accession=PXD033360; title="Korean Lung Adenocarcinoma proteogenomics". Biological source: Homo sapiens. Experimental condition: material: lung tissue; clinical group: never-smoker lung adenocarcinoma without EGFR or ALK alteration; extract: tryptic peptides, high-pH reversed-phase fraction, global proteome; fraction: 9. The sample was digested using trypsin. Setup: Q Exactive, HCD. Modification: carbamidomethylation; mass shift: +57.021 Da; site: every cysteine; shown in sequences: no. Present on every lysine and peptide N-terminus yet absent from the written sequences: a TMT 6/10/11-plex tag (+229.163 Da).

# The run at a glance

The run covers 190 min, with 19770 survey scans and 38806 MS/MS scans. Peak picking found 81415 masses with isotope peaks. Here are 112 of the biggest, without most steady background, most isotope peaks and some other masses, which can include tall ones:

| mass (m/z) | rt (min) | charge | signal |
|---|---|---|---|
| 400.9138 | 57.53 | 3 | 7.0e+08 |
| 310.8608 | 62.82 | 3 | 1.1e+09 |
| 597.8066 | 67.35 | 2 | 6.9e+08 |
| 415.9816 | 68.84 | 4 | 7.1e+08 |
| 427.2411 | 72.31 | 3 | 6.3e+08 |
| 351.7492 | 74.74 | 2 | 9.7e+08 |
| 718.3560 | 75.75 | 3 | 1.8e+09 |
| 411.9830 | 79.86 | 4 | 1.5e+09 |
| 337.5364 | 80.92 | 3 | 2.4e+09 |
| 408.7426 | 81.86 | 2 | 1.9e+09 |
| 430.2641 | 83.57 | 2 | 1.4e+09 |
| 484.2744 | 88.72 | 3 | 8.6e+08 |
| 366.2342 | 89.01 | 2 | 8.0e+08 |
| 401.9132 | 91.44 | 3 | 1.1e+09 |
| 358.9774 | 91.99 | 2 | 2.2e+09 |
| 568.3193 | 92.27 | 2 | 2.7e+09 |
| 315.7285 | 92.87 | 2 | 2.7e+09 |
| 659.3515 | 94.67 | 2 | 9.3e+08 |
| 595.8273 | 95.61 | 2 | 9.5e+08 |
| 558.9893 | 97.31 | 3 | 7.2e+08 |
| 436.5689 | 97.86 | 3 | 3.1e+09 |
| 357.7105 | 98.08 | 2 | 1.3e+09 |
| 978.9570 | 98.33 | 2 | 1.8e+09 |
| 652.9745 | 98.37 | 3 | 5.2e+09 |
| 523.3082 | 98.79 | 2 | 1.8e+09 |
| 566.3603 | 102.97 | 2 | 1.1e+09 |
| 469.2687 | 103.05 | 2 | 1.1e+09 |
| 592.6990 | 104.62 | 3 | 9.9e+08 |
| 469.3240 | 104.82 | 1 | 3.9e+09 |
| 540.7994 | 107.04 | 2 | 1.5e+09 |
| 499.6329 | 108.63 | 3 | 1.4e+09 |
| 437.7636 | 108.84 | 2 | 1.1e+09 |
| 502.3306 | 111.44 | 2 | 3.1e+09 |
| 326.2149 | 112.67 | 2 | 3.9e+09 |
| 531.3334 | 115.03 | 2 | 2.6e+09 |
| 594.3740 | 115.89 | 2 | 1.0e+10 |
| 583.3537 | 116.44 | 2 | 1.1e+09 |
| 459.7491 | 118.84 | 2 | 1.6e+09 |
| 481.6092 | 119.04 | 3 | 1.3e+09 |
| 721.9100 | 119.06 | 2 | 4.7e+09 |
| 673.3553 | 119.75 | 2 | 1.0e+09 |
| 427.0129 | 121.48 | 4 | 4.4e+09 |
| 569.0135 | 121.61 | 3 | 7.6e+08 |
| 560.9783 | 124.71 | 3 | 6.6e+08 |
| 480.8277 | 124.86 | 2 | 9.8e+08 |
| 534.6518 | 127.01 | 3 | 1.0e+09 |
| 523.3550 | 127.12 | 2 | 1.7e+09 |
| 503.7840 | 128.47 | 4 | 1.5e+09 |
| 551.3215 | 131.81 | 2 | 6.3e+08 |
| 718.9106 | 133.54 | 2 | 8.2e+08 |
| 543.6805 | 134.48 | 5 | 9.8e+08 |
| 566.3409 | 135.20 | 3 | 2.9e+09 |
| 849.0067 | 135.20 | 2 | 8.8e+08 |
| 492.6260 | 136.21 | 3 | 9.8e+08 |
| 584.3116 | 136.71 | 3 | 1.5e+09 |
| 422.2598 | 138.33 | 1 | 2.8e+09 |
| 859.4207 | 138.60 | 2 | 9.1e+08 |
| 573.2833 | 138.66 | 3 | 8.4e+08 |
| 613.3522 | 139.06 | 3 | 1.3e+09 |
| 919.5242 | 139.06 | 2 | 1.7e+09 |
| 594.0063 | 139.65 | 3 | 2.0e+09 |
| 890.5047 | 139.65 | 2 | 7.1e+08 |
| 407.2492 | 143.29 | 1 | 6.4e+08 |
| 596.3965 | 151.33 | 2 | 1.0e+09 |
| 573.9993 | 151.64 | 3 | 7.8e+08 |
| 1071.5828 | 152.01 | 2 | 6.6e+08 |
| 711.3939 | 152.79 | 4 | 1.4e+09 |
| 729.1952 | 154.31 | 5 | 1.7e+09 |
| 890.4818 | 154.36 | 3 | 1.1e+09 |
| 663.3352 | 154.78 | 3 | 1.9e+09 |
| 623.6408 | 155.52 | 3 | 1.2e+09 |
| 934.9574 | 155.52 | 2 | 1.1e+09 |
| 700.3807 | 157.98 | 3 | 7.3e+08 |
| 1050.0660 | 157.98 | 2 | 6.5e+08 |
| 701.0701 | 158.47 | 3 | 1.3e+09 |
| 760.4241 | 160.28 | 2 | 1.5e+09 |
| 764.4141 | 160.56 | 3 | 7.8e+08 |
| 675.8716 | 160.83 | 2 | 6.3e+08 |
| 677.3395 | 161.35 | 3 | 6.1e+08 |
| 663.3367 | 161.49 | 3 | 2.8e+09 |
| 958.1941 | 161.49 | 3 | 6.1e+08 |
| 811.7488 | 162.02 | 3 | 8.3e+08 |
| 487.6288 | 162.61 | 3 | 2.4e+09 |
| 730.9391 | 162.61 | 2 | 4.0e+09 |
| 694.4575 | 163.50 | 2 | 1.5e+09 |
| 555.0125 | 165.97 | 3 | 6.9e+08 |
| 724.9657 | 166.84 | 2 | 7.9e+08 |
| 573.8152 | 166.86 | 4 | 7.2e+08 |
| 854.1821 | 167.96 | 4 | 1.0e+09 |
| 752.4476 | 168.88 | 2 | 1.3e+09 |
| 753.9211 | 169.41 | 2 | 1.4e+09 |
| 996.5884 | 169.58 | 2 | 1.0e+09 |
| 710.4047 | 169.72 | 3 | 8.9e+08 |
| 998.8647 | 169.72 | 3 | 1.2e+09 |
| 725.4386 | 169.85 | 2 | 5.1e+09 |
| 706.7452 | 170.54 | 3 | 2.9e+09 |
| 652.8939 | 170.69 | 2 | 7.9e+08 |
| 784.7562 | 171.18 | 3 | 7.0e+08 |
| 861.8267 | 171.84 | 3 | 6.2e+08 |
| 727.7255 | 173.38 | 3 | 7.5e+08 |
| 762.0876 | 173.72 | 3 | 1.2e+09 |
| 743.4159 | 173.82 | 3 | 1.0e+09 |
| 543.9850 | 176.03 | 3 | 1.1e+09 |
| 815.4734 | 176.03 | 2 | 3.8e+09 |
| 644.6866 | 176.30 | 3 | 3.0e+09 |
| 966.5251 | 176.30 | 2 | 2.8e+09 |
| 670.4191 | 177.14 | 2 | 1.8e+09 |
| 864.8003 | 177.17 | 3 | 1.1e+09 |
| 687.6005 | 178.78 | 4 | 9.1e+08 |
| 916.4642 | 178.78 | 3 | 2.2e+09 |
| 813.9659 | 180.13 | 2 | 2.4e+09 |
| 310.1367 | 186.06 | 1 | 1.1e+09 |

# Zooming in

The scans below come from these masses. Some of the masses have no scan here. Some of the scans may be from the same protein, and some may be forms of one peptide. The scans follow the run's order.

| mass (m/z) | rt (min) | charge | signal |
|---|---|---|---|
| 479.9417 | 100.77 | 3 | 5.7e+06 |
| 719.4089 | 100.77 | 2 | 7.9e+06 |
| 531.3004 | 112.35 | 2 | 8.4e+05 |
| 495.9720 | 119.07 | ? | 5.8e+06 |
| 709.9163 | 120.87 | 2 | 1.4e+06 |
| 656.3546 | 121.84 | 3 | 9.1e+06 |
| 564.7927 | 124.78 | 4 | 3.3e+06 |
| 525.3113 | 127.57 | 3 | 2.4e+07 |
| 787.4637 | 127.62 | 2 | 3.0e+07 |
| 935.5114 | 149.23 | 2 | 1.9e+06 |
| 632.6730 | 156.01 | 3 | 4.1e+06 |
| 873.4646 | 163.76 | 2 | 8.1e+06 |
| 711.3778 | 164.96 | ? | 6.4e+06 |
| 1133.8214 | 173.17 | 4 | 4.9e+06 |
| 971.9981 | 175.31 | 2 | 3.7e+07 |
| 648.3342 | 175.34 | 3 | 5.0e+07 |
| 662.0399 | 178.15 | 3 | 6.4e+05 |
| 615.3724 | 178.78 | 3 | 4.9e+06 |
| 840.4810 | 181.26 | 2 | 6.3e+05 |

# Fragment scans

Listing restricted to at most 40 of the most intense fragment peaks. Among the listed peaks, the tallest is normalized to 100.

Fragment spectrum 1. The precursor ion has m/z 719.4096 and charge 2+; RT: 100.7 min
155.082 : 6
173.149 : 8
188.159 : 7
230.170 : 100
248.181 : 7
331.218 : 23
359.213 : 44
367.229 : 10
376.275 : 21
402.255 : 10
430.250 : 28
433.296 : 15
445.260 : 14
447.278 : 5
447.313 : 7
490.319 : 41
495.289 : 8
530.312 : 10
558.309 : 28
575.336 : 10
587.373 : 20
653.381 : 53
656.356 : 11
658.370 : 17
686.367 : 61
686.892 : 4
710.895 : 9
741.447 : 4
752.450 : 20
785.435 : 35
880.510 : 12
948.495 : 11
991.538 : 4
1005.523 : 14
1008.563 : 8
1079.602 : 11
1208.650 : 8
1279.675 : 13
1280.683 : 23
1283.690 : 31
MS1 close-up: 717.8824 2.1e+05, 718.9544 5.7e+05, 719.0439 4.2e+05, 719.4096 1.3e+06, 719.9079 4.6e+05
First choice: EAQQVYGGK, very high, 99%
Source protein: Prostaglandin E synthase 2 (PTGES2, Q9H7Z7)
Explained peaks:
  230.170 whole tag
  686.367 b4+
  653.381 y4+
  359.213 b1+
  490.319 y3+
  785.435 b5+
  430.250 b2+
  558.309 b3+
  331.218 a1+
  376.275 y1+
  752.450 y5+
  658.370 a4+
  433.296 y2+
  1005.523 b7+
  880.510 y6+
  948.495 b6+
  1079.602 y8+
  402.255 a2+
  530.312 a3+
  710.895 precursor-NH3++
  1008.563 y7+
  991.538 y7-NH3+

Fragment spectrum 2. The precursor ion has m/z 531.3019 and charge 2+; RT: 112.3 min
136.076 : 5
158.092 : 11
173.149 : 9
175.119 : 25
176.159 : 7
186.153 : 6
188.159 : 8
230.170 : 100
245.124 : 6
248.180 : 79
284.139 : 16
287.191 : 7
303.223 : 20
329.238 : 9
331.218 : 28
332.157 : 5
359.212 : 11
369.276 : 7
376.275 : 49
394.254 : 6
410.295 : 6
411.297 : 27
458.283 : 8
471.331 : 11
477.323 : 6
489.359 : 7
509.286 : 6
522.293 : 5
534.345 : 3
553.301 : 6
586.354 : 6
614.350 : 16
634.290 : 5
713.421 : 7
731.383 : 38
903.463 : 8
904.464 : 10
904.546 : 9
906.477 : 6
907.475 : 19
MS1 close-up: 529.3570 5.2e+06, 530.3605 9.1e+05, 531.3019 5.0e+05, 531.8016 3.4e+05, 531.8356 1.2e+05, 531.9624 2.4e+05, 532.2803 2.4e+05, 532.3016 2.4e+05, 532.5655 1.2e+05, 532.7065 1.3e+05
First choice: TPWVSSR, high, 95%
Source protein: Hereditary hemochromatosis protein (HFE, Q30201)
Explained peaks:
  230.170 whole tag
  731.383 y6+
  331.218 b1+
  175.119 y1+
  303.223 a1+
  614.350 b3+
  158.092 y1-NH3+
  713.421 b4+
  586.354 a3+
  245.124 y2-NH3+
  332.157 y3-NH3+
  522.293 precursor-H2O++

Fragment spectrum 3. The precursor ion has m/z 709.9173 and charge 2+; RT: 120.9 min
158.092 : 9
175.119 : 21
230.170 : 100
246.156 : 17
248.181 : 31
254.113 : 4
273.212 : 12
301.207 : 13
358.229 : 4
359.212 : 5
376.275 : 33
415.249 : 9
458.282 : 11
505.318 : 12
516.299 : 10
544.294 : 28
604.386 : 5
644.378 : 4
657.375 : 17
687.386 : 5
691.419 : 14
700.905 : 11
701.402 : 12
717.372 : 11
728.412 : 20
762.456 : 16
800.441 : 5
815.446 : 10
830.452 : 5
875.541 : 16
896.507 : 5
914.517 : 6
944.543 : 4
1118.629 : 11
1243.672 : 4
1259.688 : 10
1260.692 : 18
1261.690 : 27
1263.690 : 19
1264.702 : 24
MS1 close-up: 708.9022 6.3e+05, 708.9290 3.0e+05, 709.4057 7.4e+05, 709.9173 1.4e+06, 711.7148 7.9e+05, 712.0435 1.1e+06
First choice: ANELASVEK, very high, 99%
Source protein: Guanine nucleotide exchange protein SMCR8 (SMCR8, Q8TEV9)
Explained peaks:
  230.170 whole tag
  376.275 y1+
  544.294 b3+
  728.412 b5+
  657.375 b4+
  875.541 y6+
  762.456 y5+
  691.419 y4+
  301.207 b1+
  273.212 a1+
  505.318 y2+
  701.402 precursor-NH3++
  1118.629 y8+
  700.905 precursor-H2O++
  815.446 b6+
  516.299 a3+
  415.249 b2+
  914.517 b7+
  604.386 y3+
  896.507 b7-H2O+

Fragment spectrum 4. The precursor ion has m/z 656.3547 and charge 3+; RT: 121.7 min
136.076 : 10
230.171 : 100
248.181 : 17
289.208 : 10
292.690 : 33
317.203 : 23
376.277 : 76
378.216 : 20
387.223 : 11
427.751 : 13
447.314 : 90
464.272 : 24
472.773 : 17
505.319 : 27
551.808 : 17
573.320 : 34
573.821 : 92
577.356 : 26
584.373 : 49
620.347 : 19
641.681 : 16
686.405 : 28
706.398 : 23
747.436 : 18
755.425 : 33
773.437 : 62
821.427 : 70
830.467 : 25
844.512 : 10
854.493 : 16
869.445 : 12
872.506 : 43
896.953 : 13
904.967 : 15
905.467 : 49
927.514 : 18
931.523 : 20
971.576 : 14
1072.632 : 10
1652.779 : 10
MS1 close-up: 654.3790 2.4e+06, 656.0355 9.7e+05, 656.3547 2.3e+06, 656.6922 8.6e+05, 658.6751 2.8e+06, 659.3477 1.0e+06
First choice: SFLEDTTPARDEK, very high, 99%
Source protein: Rab-like protein 6 (RABL6, Q3YEC7)
Explained peaks:
  230.171 whole tag
  573.821 y8++
  376.277 y1+
  821.427 b5+
  505.319 y2+
  577.356 b3+
  464.272 b2+
  706.398 b4+
  317.203 b1+
  620.347 y3+
  927.514 y6-NH3+
  472.773 y6++
  289.208 a1+

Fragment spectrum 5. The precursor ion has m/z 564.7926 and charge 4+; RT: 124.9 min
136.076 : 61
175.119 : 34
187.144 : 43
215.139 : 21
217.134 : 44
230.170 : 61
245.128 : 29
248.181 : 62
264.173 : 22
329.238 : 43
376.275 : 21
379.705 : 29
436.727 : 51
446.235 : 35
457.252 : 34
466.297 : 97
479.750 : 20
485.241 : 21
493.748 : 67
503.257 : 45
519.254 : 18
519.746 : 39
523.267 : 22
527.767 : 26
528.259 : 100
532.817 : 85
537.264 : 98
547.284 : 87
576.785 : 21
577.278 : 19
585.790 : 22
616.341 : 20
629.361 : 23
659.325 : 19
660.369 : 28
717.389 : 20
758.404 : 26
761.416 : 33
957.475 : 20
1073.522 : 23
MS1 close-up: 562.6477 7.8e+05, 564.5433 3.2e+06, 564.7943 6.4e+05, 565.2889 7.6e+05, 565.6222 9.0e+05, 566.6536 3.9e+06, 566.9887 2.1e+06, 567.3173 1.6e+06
First choice: VHYENNSPFLTITSM(+15.99)TR picked at isotope +1, high, 90%
Source protein: Dolichyl-diphosphooligosaccharide--protein glycosyltransferase subunit 1 (RPN1, P04843)
Explained peaks:
  528.259 b7-H2O++
  537.264 b7++
  466.297 b2+
  547.284 y5-CH4SO+
  493.748 b6++
  136.076 imm(Y)
  230.170 whole tag
  436.727 b5++
  217.134 PF-CO internal
  187.144 LT-CO internal
  329.238 b1+
  446.235 y4-CH4SO+
  175.119 y1+
  761.416 y7-CH4SO+
  245.128 PF internal
  379.705 b4++
  660.369 y6-CH4SO+
  758.404 b4+
  629.361 b3+
  1073.522 b7+
  585.790 b8++
  215.139 LT internal
  576.785 b8-H2O++
  577.278 b8-NH3++
  659.325 b9++

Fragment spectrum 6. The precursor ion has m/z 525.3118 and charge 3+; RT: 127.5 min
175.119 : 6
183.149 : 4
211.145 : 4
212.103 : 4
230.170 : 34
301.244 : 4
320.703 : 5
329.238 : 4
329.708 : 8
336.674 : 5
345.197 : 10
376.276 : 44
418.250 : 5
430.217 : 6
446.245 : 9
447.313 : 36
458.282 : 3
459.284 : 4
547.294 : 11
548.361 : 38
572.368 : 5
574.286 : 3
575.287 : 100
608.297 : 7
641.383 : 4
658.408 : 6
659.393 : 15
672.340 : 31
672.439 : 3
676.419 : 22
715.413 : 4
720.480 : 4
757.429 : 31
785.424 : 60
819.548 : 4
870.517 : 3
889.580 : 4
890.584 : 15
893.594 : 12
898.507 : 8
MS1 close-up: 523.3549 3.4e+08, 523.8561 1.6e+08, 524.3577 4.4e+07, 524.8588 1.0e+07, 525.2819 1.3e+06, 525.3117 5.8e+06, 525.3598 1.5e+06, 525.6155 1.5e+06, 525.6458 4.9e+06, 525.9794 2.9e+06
First choice: DTEPLIQTAK, very high, 99%
Source protein: T-complex protein 1 subunit epsilon (CCT5, P48643)
Explained peaks:
  575.287 b3+
  785.424 b5+
  376.276 y1+
  548.361 y3+
  447.313 y2+
  230.170 whole tag
  757.429 a5+
  672.340 b4+
  676.419 y4+
  659.393 y4-NH3+
  547.294 a3+
  345.197 b1+
  446.245 b2+
  329.708 y4-H2O++
  898.507 b6+
  658.408 y4-H2O+
  418.250 a2+
  211.145 PL internal
  183.149 PL-CO internal
  870.517 a6+

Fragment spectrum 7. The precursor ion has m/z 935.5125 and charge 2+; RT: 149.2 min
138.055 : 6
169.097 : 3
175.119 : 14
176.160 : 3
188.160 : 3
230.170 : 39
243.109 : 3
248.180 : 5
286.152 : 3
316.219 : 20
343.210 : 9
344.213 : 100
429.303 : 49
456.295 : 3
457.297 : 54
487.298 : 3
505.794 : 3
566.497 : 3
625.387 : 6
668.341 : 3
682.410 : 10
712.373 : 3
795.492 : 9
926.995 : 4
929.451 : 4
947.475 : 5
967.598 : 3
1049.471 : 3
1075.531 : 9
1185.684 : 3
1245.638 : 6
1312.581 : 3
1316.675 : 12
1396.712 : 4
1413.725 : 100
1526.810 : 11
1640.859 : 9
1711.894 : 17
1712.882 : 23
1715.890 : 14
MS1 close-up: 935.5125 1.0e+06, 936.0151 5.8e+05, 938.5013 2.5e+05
First choice: NIPAGLQSMNQALQR, very high, 99%
Source protein: Rab-like protein 6 (RABL6, Q3YEC7)
Explained peaks:
  344.213 b1+
  1413.725 y13+
  457.297 b2+
  429.303 a2+
  230.170 whole tag
  316.219 a1+
  175.119 y1+
  1316.675 y12+
  1526.810 y14+
  682.410 b5+
  1075.531 y9+
  795.492 b6+
  1245.638 y11+
  625.387 b4+
  947.475 y8+
  926.995 precursor-NH3++
  1396.712 y13-NH3+
  712.373 y6-NH3+
  286.152 y2-NH3+
  243.109 NQ internal
  169.097 PA internal
  487.298 y4+

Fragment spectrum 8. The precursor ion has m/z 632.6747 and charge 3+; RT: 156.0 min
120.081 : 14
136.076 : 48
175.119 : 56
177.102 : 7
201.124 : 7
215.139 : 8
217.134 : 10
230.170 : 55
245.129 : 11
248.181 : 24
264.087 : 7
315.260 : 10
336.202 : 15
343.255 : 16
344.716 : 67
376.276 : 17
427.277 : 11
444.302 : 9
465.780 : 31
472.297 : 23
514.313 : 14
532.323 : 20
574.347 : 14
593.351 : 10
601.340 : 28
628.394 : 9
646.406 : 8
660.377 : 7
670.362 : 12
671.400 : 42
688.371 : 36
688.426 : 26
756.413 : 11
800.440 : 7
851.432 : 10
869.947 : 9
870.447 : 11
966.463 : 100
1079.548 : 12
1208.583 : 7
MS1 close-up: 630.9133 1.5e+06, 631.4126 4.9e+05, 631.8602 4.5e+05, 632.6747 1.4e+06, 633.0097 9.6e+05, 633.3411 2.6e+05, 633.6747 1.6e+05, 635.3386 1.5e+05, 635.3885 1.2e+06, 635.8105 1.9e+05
First choice: LEESYDLEPFLRR, very high, 99%
Source protein: Serpin B8 (SERPINB8, P50452)
Explained peaks:
  966.463 b6+
  344.716 y5++
  175.119 y1+
  230.170 whole tag
  136.076 imm(Y)
  671.400 y5-NH3+
  688.371 b4+
  465.780 y7++
  601.340 b3+
  688.426 y5+
  472.297 b2+
  343.255 b1+
  336.202 y5-NH3++
  514.313 PFLR internal
  120.081 imm(F)
  574.347 y4-NH3+
  670.362 b4-H2O+
  1079.548 b7+
  245.129 PF internal
  427.277 y3-NH3+
  851.432 b5+
  315.260 a1+
  217.134 PF-CO internal
  444.302 y3+
  1208.583 b8+
  660.377 a4+
  800.440 y6-NH3+

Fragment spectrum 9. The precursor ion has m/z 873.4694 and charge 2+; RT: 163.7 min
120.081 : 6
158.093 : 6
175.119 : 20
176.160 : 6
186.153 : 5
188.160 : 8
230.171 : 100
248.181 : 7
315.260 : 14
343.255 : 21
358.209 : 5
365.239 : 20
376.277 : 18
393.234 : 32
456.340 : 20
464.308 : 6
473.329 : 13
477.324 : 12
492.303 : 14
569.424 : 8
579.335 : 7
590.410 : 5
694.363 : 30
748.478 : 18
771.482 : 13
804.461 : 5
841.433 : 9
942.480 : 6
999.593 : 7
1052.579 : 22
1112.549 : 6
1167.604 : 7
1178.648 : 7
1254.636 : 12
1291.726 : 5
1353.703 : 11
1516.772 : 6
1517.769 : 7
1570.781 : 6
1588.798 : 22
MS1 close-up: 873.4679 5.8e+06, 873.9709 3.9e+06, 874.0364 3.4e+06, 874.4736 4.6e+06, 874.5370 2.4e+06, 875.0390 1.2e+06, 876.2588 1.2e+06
First choice: YVSDFTSTLQSIR, very high, 99%
Source protein: Conserved oligomeric Golgi complex subunit 7 (COG7, P83436)
Explained peaks:
  230.171 whole tag
  393.234 b1+
  694.363 b4+
  1052.579 y9+
  365.239 a1+
  175.119 y1+
  492.303 b2+
  1254.636 y11+
  1353.703 y12+
  841.433 b5+
  1167.604 y10+
  579.335 b3+
  464.308 a2+
  120.081 imm(F)
  1112.549 b8-H2O+
  942.480 b6+
  158.093 y1-NH3+
  804.461 y7+
  358.209 y3-NH3+
Looks chimeric with: IIISDIDGTITK, charge 2, m/z 874.04; its peaks: y1+ 376.277, b2+ 456.340, y2+ 477.324, b3+ 569.424, y3+ 590.410, y5+ 748.478, b5+ 771.482, b7+ 999.593, y9+ 1178.648, y10+ 1291.726

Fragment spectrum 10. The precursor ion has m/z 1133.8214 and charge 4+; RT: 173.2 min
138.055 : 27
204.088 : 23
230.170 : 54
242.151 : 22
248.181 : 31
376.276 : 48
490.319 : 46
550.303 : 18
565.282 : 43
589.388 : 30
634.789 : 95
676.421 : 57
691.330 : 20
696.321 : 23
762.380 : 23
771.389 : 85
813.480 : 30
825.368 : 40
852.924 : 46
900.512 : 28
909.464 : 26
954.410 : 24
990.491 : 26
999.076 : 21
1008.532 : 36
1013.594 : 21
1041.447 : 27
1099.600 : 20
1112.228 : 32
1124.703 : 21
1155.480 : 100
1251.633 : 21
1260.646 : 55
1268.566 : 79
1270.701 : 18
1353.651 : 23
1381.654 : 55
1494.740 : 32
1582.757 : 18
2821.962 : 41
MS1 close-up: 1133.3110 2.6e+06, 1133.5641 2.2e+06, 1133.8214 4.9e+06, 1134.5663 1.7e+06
First choice: YGDMEESNLLIQMSAVPLEHGEVIDCVQELSHSVNK picked at isotope +3, high, 90%
Source protein: Conserved oligomeric Golgi complex subunit 7 (COG7, P83436)
Explained peaks:
  1155.480 b8+
  1268.566 b9+
  676.421 y4+
  1381.654 b10+
  230.170 whole tag
  376.276 y1+
  490.319 y2+
  565.282 b3+
  825.368 b5+
  1494.740 b11+
  813.480 y5+
  589.388 y3+
  900.512 y6+
  1041.447 b7+
  954.410 b6+
  696.321 b4+
  1353.651 a10+
  242.151 IQ internal
  1251.633 y20-NH3++
  1013.594 y7+
  1270.701 y9+

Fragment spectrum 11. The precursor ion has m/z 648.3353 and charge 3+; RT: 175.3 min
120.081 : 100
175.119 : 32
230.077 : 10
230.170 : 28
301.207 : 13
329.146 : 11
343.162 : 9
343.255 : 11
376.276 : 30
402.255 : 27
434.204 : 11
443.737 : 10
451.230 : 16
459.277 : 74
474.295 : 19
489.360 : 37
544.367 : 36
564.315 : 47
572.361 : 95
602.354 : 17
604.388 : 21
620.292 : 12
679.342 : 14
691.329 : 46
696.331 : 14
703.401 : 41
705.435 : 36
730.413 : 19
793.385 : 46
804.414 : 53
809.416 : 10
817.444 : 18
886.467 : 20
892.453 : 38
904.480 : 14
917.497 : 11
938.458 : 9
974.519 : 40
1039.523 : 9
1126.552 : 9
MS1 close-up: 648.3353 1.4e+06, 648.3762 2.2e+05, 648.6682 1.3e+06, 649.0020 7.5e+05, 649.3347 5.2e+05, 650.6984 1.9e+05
First choice: IMQQFQELSAEFSR, very high, 99%
Source protein: Guanine nucleotide exchange protein SMCR8 (SMCR8, Q8TEV9)
Explained peaks:
  120.081 imm(F)
  175.119 y1+
  230.170 whole tag
  730.413 b4+
  474.295 b2+
  602.354 b3+
  696.331 y6+
  343.255 b1+
  809.416 y7+
  938.458 y8+

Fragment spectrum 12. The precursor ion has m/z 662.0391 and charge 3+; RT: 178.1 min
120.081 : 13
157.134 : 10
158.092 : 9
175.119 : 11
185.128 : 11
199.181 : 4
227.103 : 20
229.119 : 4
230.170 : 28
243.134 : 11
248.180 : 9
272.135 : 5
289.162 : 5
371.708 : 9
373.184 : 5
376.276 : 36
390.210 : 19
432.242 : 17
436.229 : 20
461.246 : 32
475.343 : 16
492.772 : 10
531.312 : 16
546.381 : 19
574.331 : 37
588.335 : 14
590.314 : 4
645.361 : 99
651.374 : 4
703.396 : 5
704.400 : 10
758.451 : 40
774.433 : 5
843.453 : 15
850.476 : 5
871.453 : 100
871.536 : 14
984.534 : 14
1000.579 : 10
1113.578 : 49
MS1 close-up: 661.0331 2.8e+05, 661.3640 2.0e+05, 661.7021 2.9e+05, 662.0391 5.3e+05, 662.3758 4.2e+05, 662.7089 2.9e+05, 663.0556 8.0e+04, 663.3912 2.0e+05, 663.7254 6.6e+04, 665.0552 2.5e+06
First choice: W(+15.99)VGGPEIELIAIATGGR, high, 90%
Source protein: T-complex protein 1 subunit epsilon (CCT5, P48643)
Explained peaks:
  871.453 b6+
  645.361 b4+
  1113.578 b8+
  758.451 y8+
  574.331 y6+
  461.246 y5+
  230.170 whole tag
  227.103 PE internal
  390.210 y4+
  432.242 b1+
  531.312 b2+
  843.453 a6+
  871.536 y9+
  588.335 b3+
  984.534 b7+
  175.119 y1+
  185.128 IA internal
  243.134 EI internal
  1000.579 y10+
  157.134 IA-CO internal
  158.092 y1-NH3+
  272.135 y3-NH3+
  289.162 y3+
  373.184 y4-NH3+

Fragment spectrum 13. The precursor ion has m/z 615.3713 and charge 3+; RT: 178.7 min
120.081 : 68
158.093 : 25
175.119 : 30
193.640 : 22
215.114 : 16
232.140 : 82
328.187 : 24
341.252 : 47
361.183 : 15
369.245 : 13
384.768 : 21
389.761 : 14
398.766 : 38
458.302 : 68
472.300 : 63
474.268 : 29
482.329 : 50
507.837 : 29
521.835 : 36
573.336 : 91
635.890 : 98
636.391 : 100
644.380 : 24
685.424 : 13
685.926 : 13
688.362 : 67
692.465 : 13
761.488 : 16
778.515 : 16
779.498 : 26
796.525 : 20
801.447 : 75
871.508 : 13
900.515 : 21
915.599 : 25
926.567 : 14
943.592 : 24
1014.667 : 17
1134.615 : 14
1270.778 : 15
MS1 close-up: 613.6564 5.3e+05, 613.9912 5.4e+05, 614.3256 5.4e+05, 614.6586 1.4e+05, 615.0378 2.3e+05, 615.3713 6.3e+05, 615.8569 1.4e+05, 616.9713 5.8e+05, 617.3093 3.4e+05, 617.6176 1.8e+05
First choice: RLPLSFVLDVLEGR picked at isotope +1, very high, 99%
Source protein: Bifunctional peptidase and (3S)-lysyl hydroxylase JMJD7 (JMJD7, P0C870) (or a close relative)
Explained peaks:
  636.391 b9++ M+1
  635.890 b9++
  573.336 y5+
  232.140 y2+
  801.447 y7+
  120.081 imm(F)
  688.362 y6+
  472.300 b6++
  482.329 b2-NH3+
  398.766 b5++
  521.835 b7++
  175.119 y1+
  474.268 y4+
  779.498 b5-NH3+
  915.599 a6+
  158.093 y1-NH3+
  943.592 b6+
  328.187 VLD internal
  193.640 b1++
  900.515 y8+
  796.525 b5+
  778.515 b5-H2O+
  215.114 y2-NH3+
  1270.778 b9+
  361.183 y3+
  926.567 b6-NH3+
  389.761 b5-H2O++
  1134.615 y10+
  692.465 b4-NH3+
  685.926 b10++ M+1
  685.424 b10++

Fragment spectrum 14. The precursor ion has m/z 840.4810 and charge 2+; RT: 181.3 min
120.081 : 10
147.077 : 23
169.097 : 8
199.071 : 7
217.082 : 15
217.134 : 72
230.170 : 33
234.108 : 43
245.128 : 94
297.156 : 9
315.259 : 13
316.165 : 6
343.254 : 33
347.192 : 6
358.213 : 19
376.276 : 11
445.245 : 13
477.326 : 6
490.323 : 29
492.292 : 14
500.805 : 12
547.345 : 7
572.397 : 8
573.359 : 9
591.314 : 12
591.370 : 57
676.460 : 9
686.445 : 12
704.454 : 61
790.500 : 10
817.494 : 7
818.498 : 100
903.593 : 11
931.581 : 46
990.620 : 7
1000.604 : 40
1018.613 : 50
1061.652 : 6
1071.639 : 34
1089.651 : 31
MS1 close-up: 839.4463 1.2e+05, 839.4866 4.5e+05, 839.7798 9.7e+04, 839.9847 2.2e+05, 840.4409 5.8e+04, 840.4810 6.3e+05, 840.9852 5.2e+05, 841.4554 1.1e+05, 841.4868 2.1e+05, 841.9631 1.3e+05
First choice: IFTLNLSAPFISQ, very high, 99%
Source protein: Adenosine kinase (ADK, P55263)
Explained peaks:
  818.498 b5+
  245.128 PF internal
  217.134 PF-CO internal
  704.454 b4+
  591.370 b3+
  1018.613 b7+
  931.581 b6+
  234.108 y2+
  1000.604 b7-H2O+
  1071.639 b8-H2O+
  343.254 b1+
  230.170 whole tag
  1089.651 b8+
  490.323 b2+
  147.077 y1+
  358.213 PFI internal
  217.082 y2-NH3+
  445.245 PFIS internal
  315.259 a1+
  591.314 y5+
  686.445 b4-H2O+
  790.500 a5+
  120.081 imm(F)
  676.460 a4+
  573.359 b3-H2O+
  169.097 AP internal
  990.620 a7+
  316.165 APF internal
  1061.652 a8+
  347.192 y3+

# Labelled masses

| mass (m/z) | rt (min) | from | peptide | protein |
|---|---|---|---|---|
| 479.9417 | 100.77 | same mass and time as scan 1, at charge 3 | EAQQVYGGK | PTGES2 |
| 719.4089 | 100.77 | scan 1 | EAQQVYGGK | PTGES2 |
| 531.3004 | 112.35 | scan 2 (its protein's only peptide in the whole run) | TPWVSSR | HFE (rests on one peptide) |
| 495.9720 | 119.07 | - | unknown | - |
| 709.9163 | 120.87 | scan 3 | ANELASVEK | SMCR8 |
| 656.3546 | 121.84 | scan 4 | SFLEDTTPARDEK | RABL6 |
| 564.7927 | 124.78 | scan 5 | VHYENNSPFLTITSM(+15.99)TR picked at isotope +1 | RPN1 |
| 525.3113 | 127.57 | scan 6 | DTEPLIQTAK | CCT5 |
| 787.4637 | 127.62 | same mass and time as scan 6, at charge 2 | DTEPLIQTAK | CCT5 |
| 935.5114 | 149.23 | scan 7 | NIPAGLQSMNQALQR | RABL6 |
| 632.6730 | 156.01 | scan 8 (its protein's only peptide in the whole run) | LEESYDLEPFLRR | SERPINB8 (rests on one peptide) |
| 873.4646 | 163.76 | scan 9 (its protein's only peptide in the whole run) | YVSDFTSTLQSIR | COG7 (rests on one peptide) |
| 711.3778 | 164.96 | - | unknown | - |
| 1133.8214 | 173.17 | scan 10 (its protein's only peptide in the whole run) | YGDMEESNLLIQMSAVPLEHGEVIDCVQELSHSVNK picked at isotope +3 | COG7 (rests on one peptide) |
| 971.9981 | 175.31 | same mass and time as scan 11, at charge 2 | IMQQFQELSAEFSR | SMCR8 |
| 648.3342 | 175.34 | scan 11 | IMQQFQELSAEFSR | SMCR8 |
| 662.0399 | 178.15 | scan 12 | W(+15.99)VGGPEIELIAIATGGR | CCT5 |
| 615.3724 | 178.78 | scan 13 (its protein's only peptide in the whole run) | RLPLSFVLDVLEGR picked at isotope +1 | JMJD7 (or a close relative) (rests on one peptide) |
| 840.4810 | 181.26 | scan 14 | IFTLNLSAPFISQ | ADK |

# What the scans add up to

- Scans 3 and 11: 2 peptides of Guanine nucleotide exchange protein SMCR8 (SMCR8, Q8TEV9). These scans cover residues 165-178 and 233-241 of its 937 residues.
- Scans 4 and 7: 2 peptides of Rab-like protein 6 (RABL6, Q3YEC7). These scans cover residues 20-34 and 402-414 of its 729 residues.
- Scans 6 and 12: 2 peptides of T-complex protein 1 subunit epsilon (CCT5, P48643). These scans cover residues 161-170 and 324-340 of its 541 residues.
- Scans 9 and 10: 2 peptides of Conserved oligomeric Golgi complex subunit 7 (COG7, P83436). These scans cover residues 362-397 and 432-444 of its 770 residues.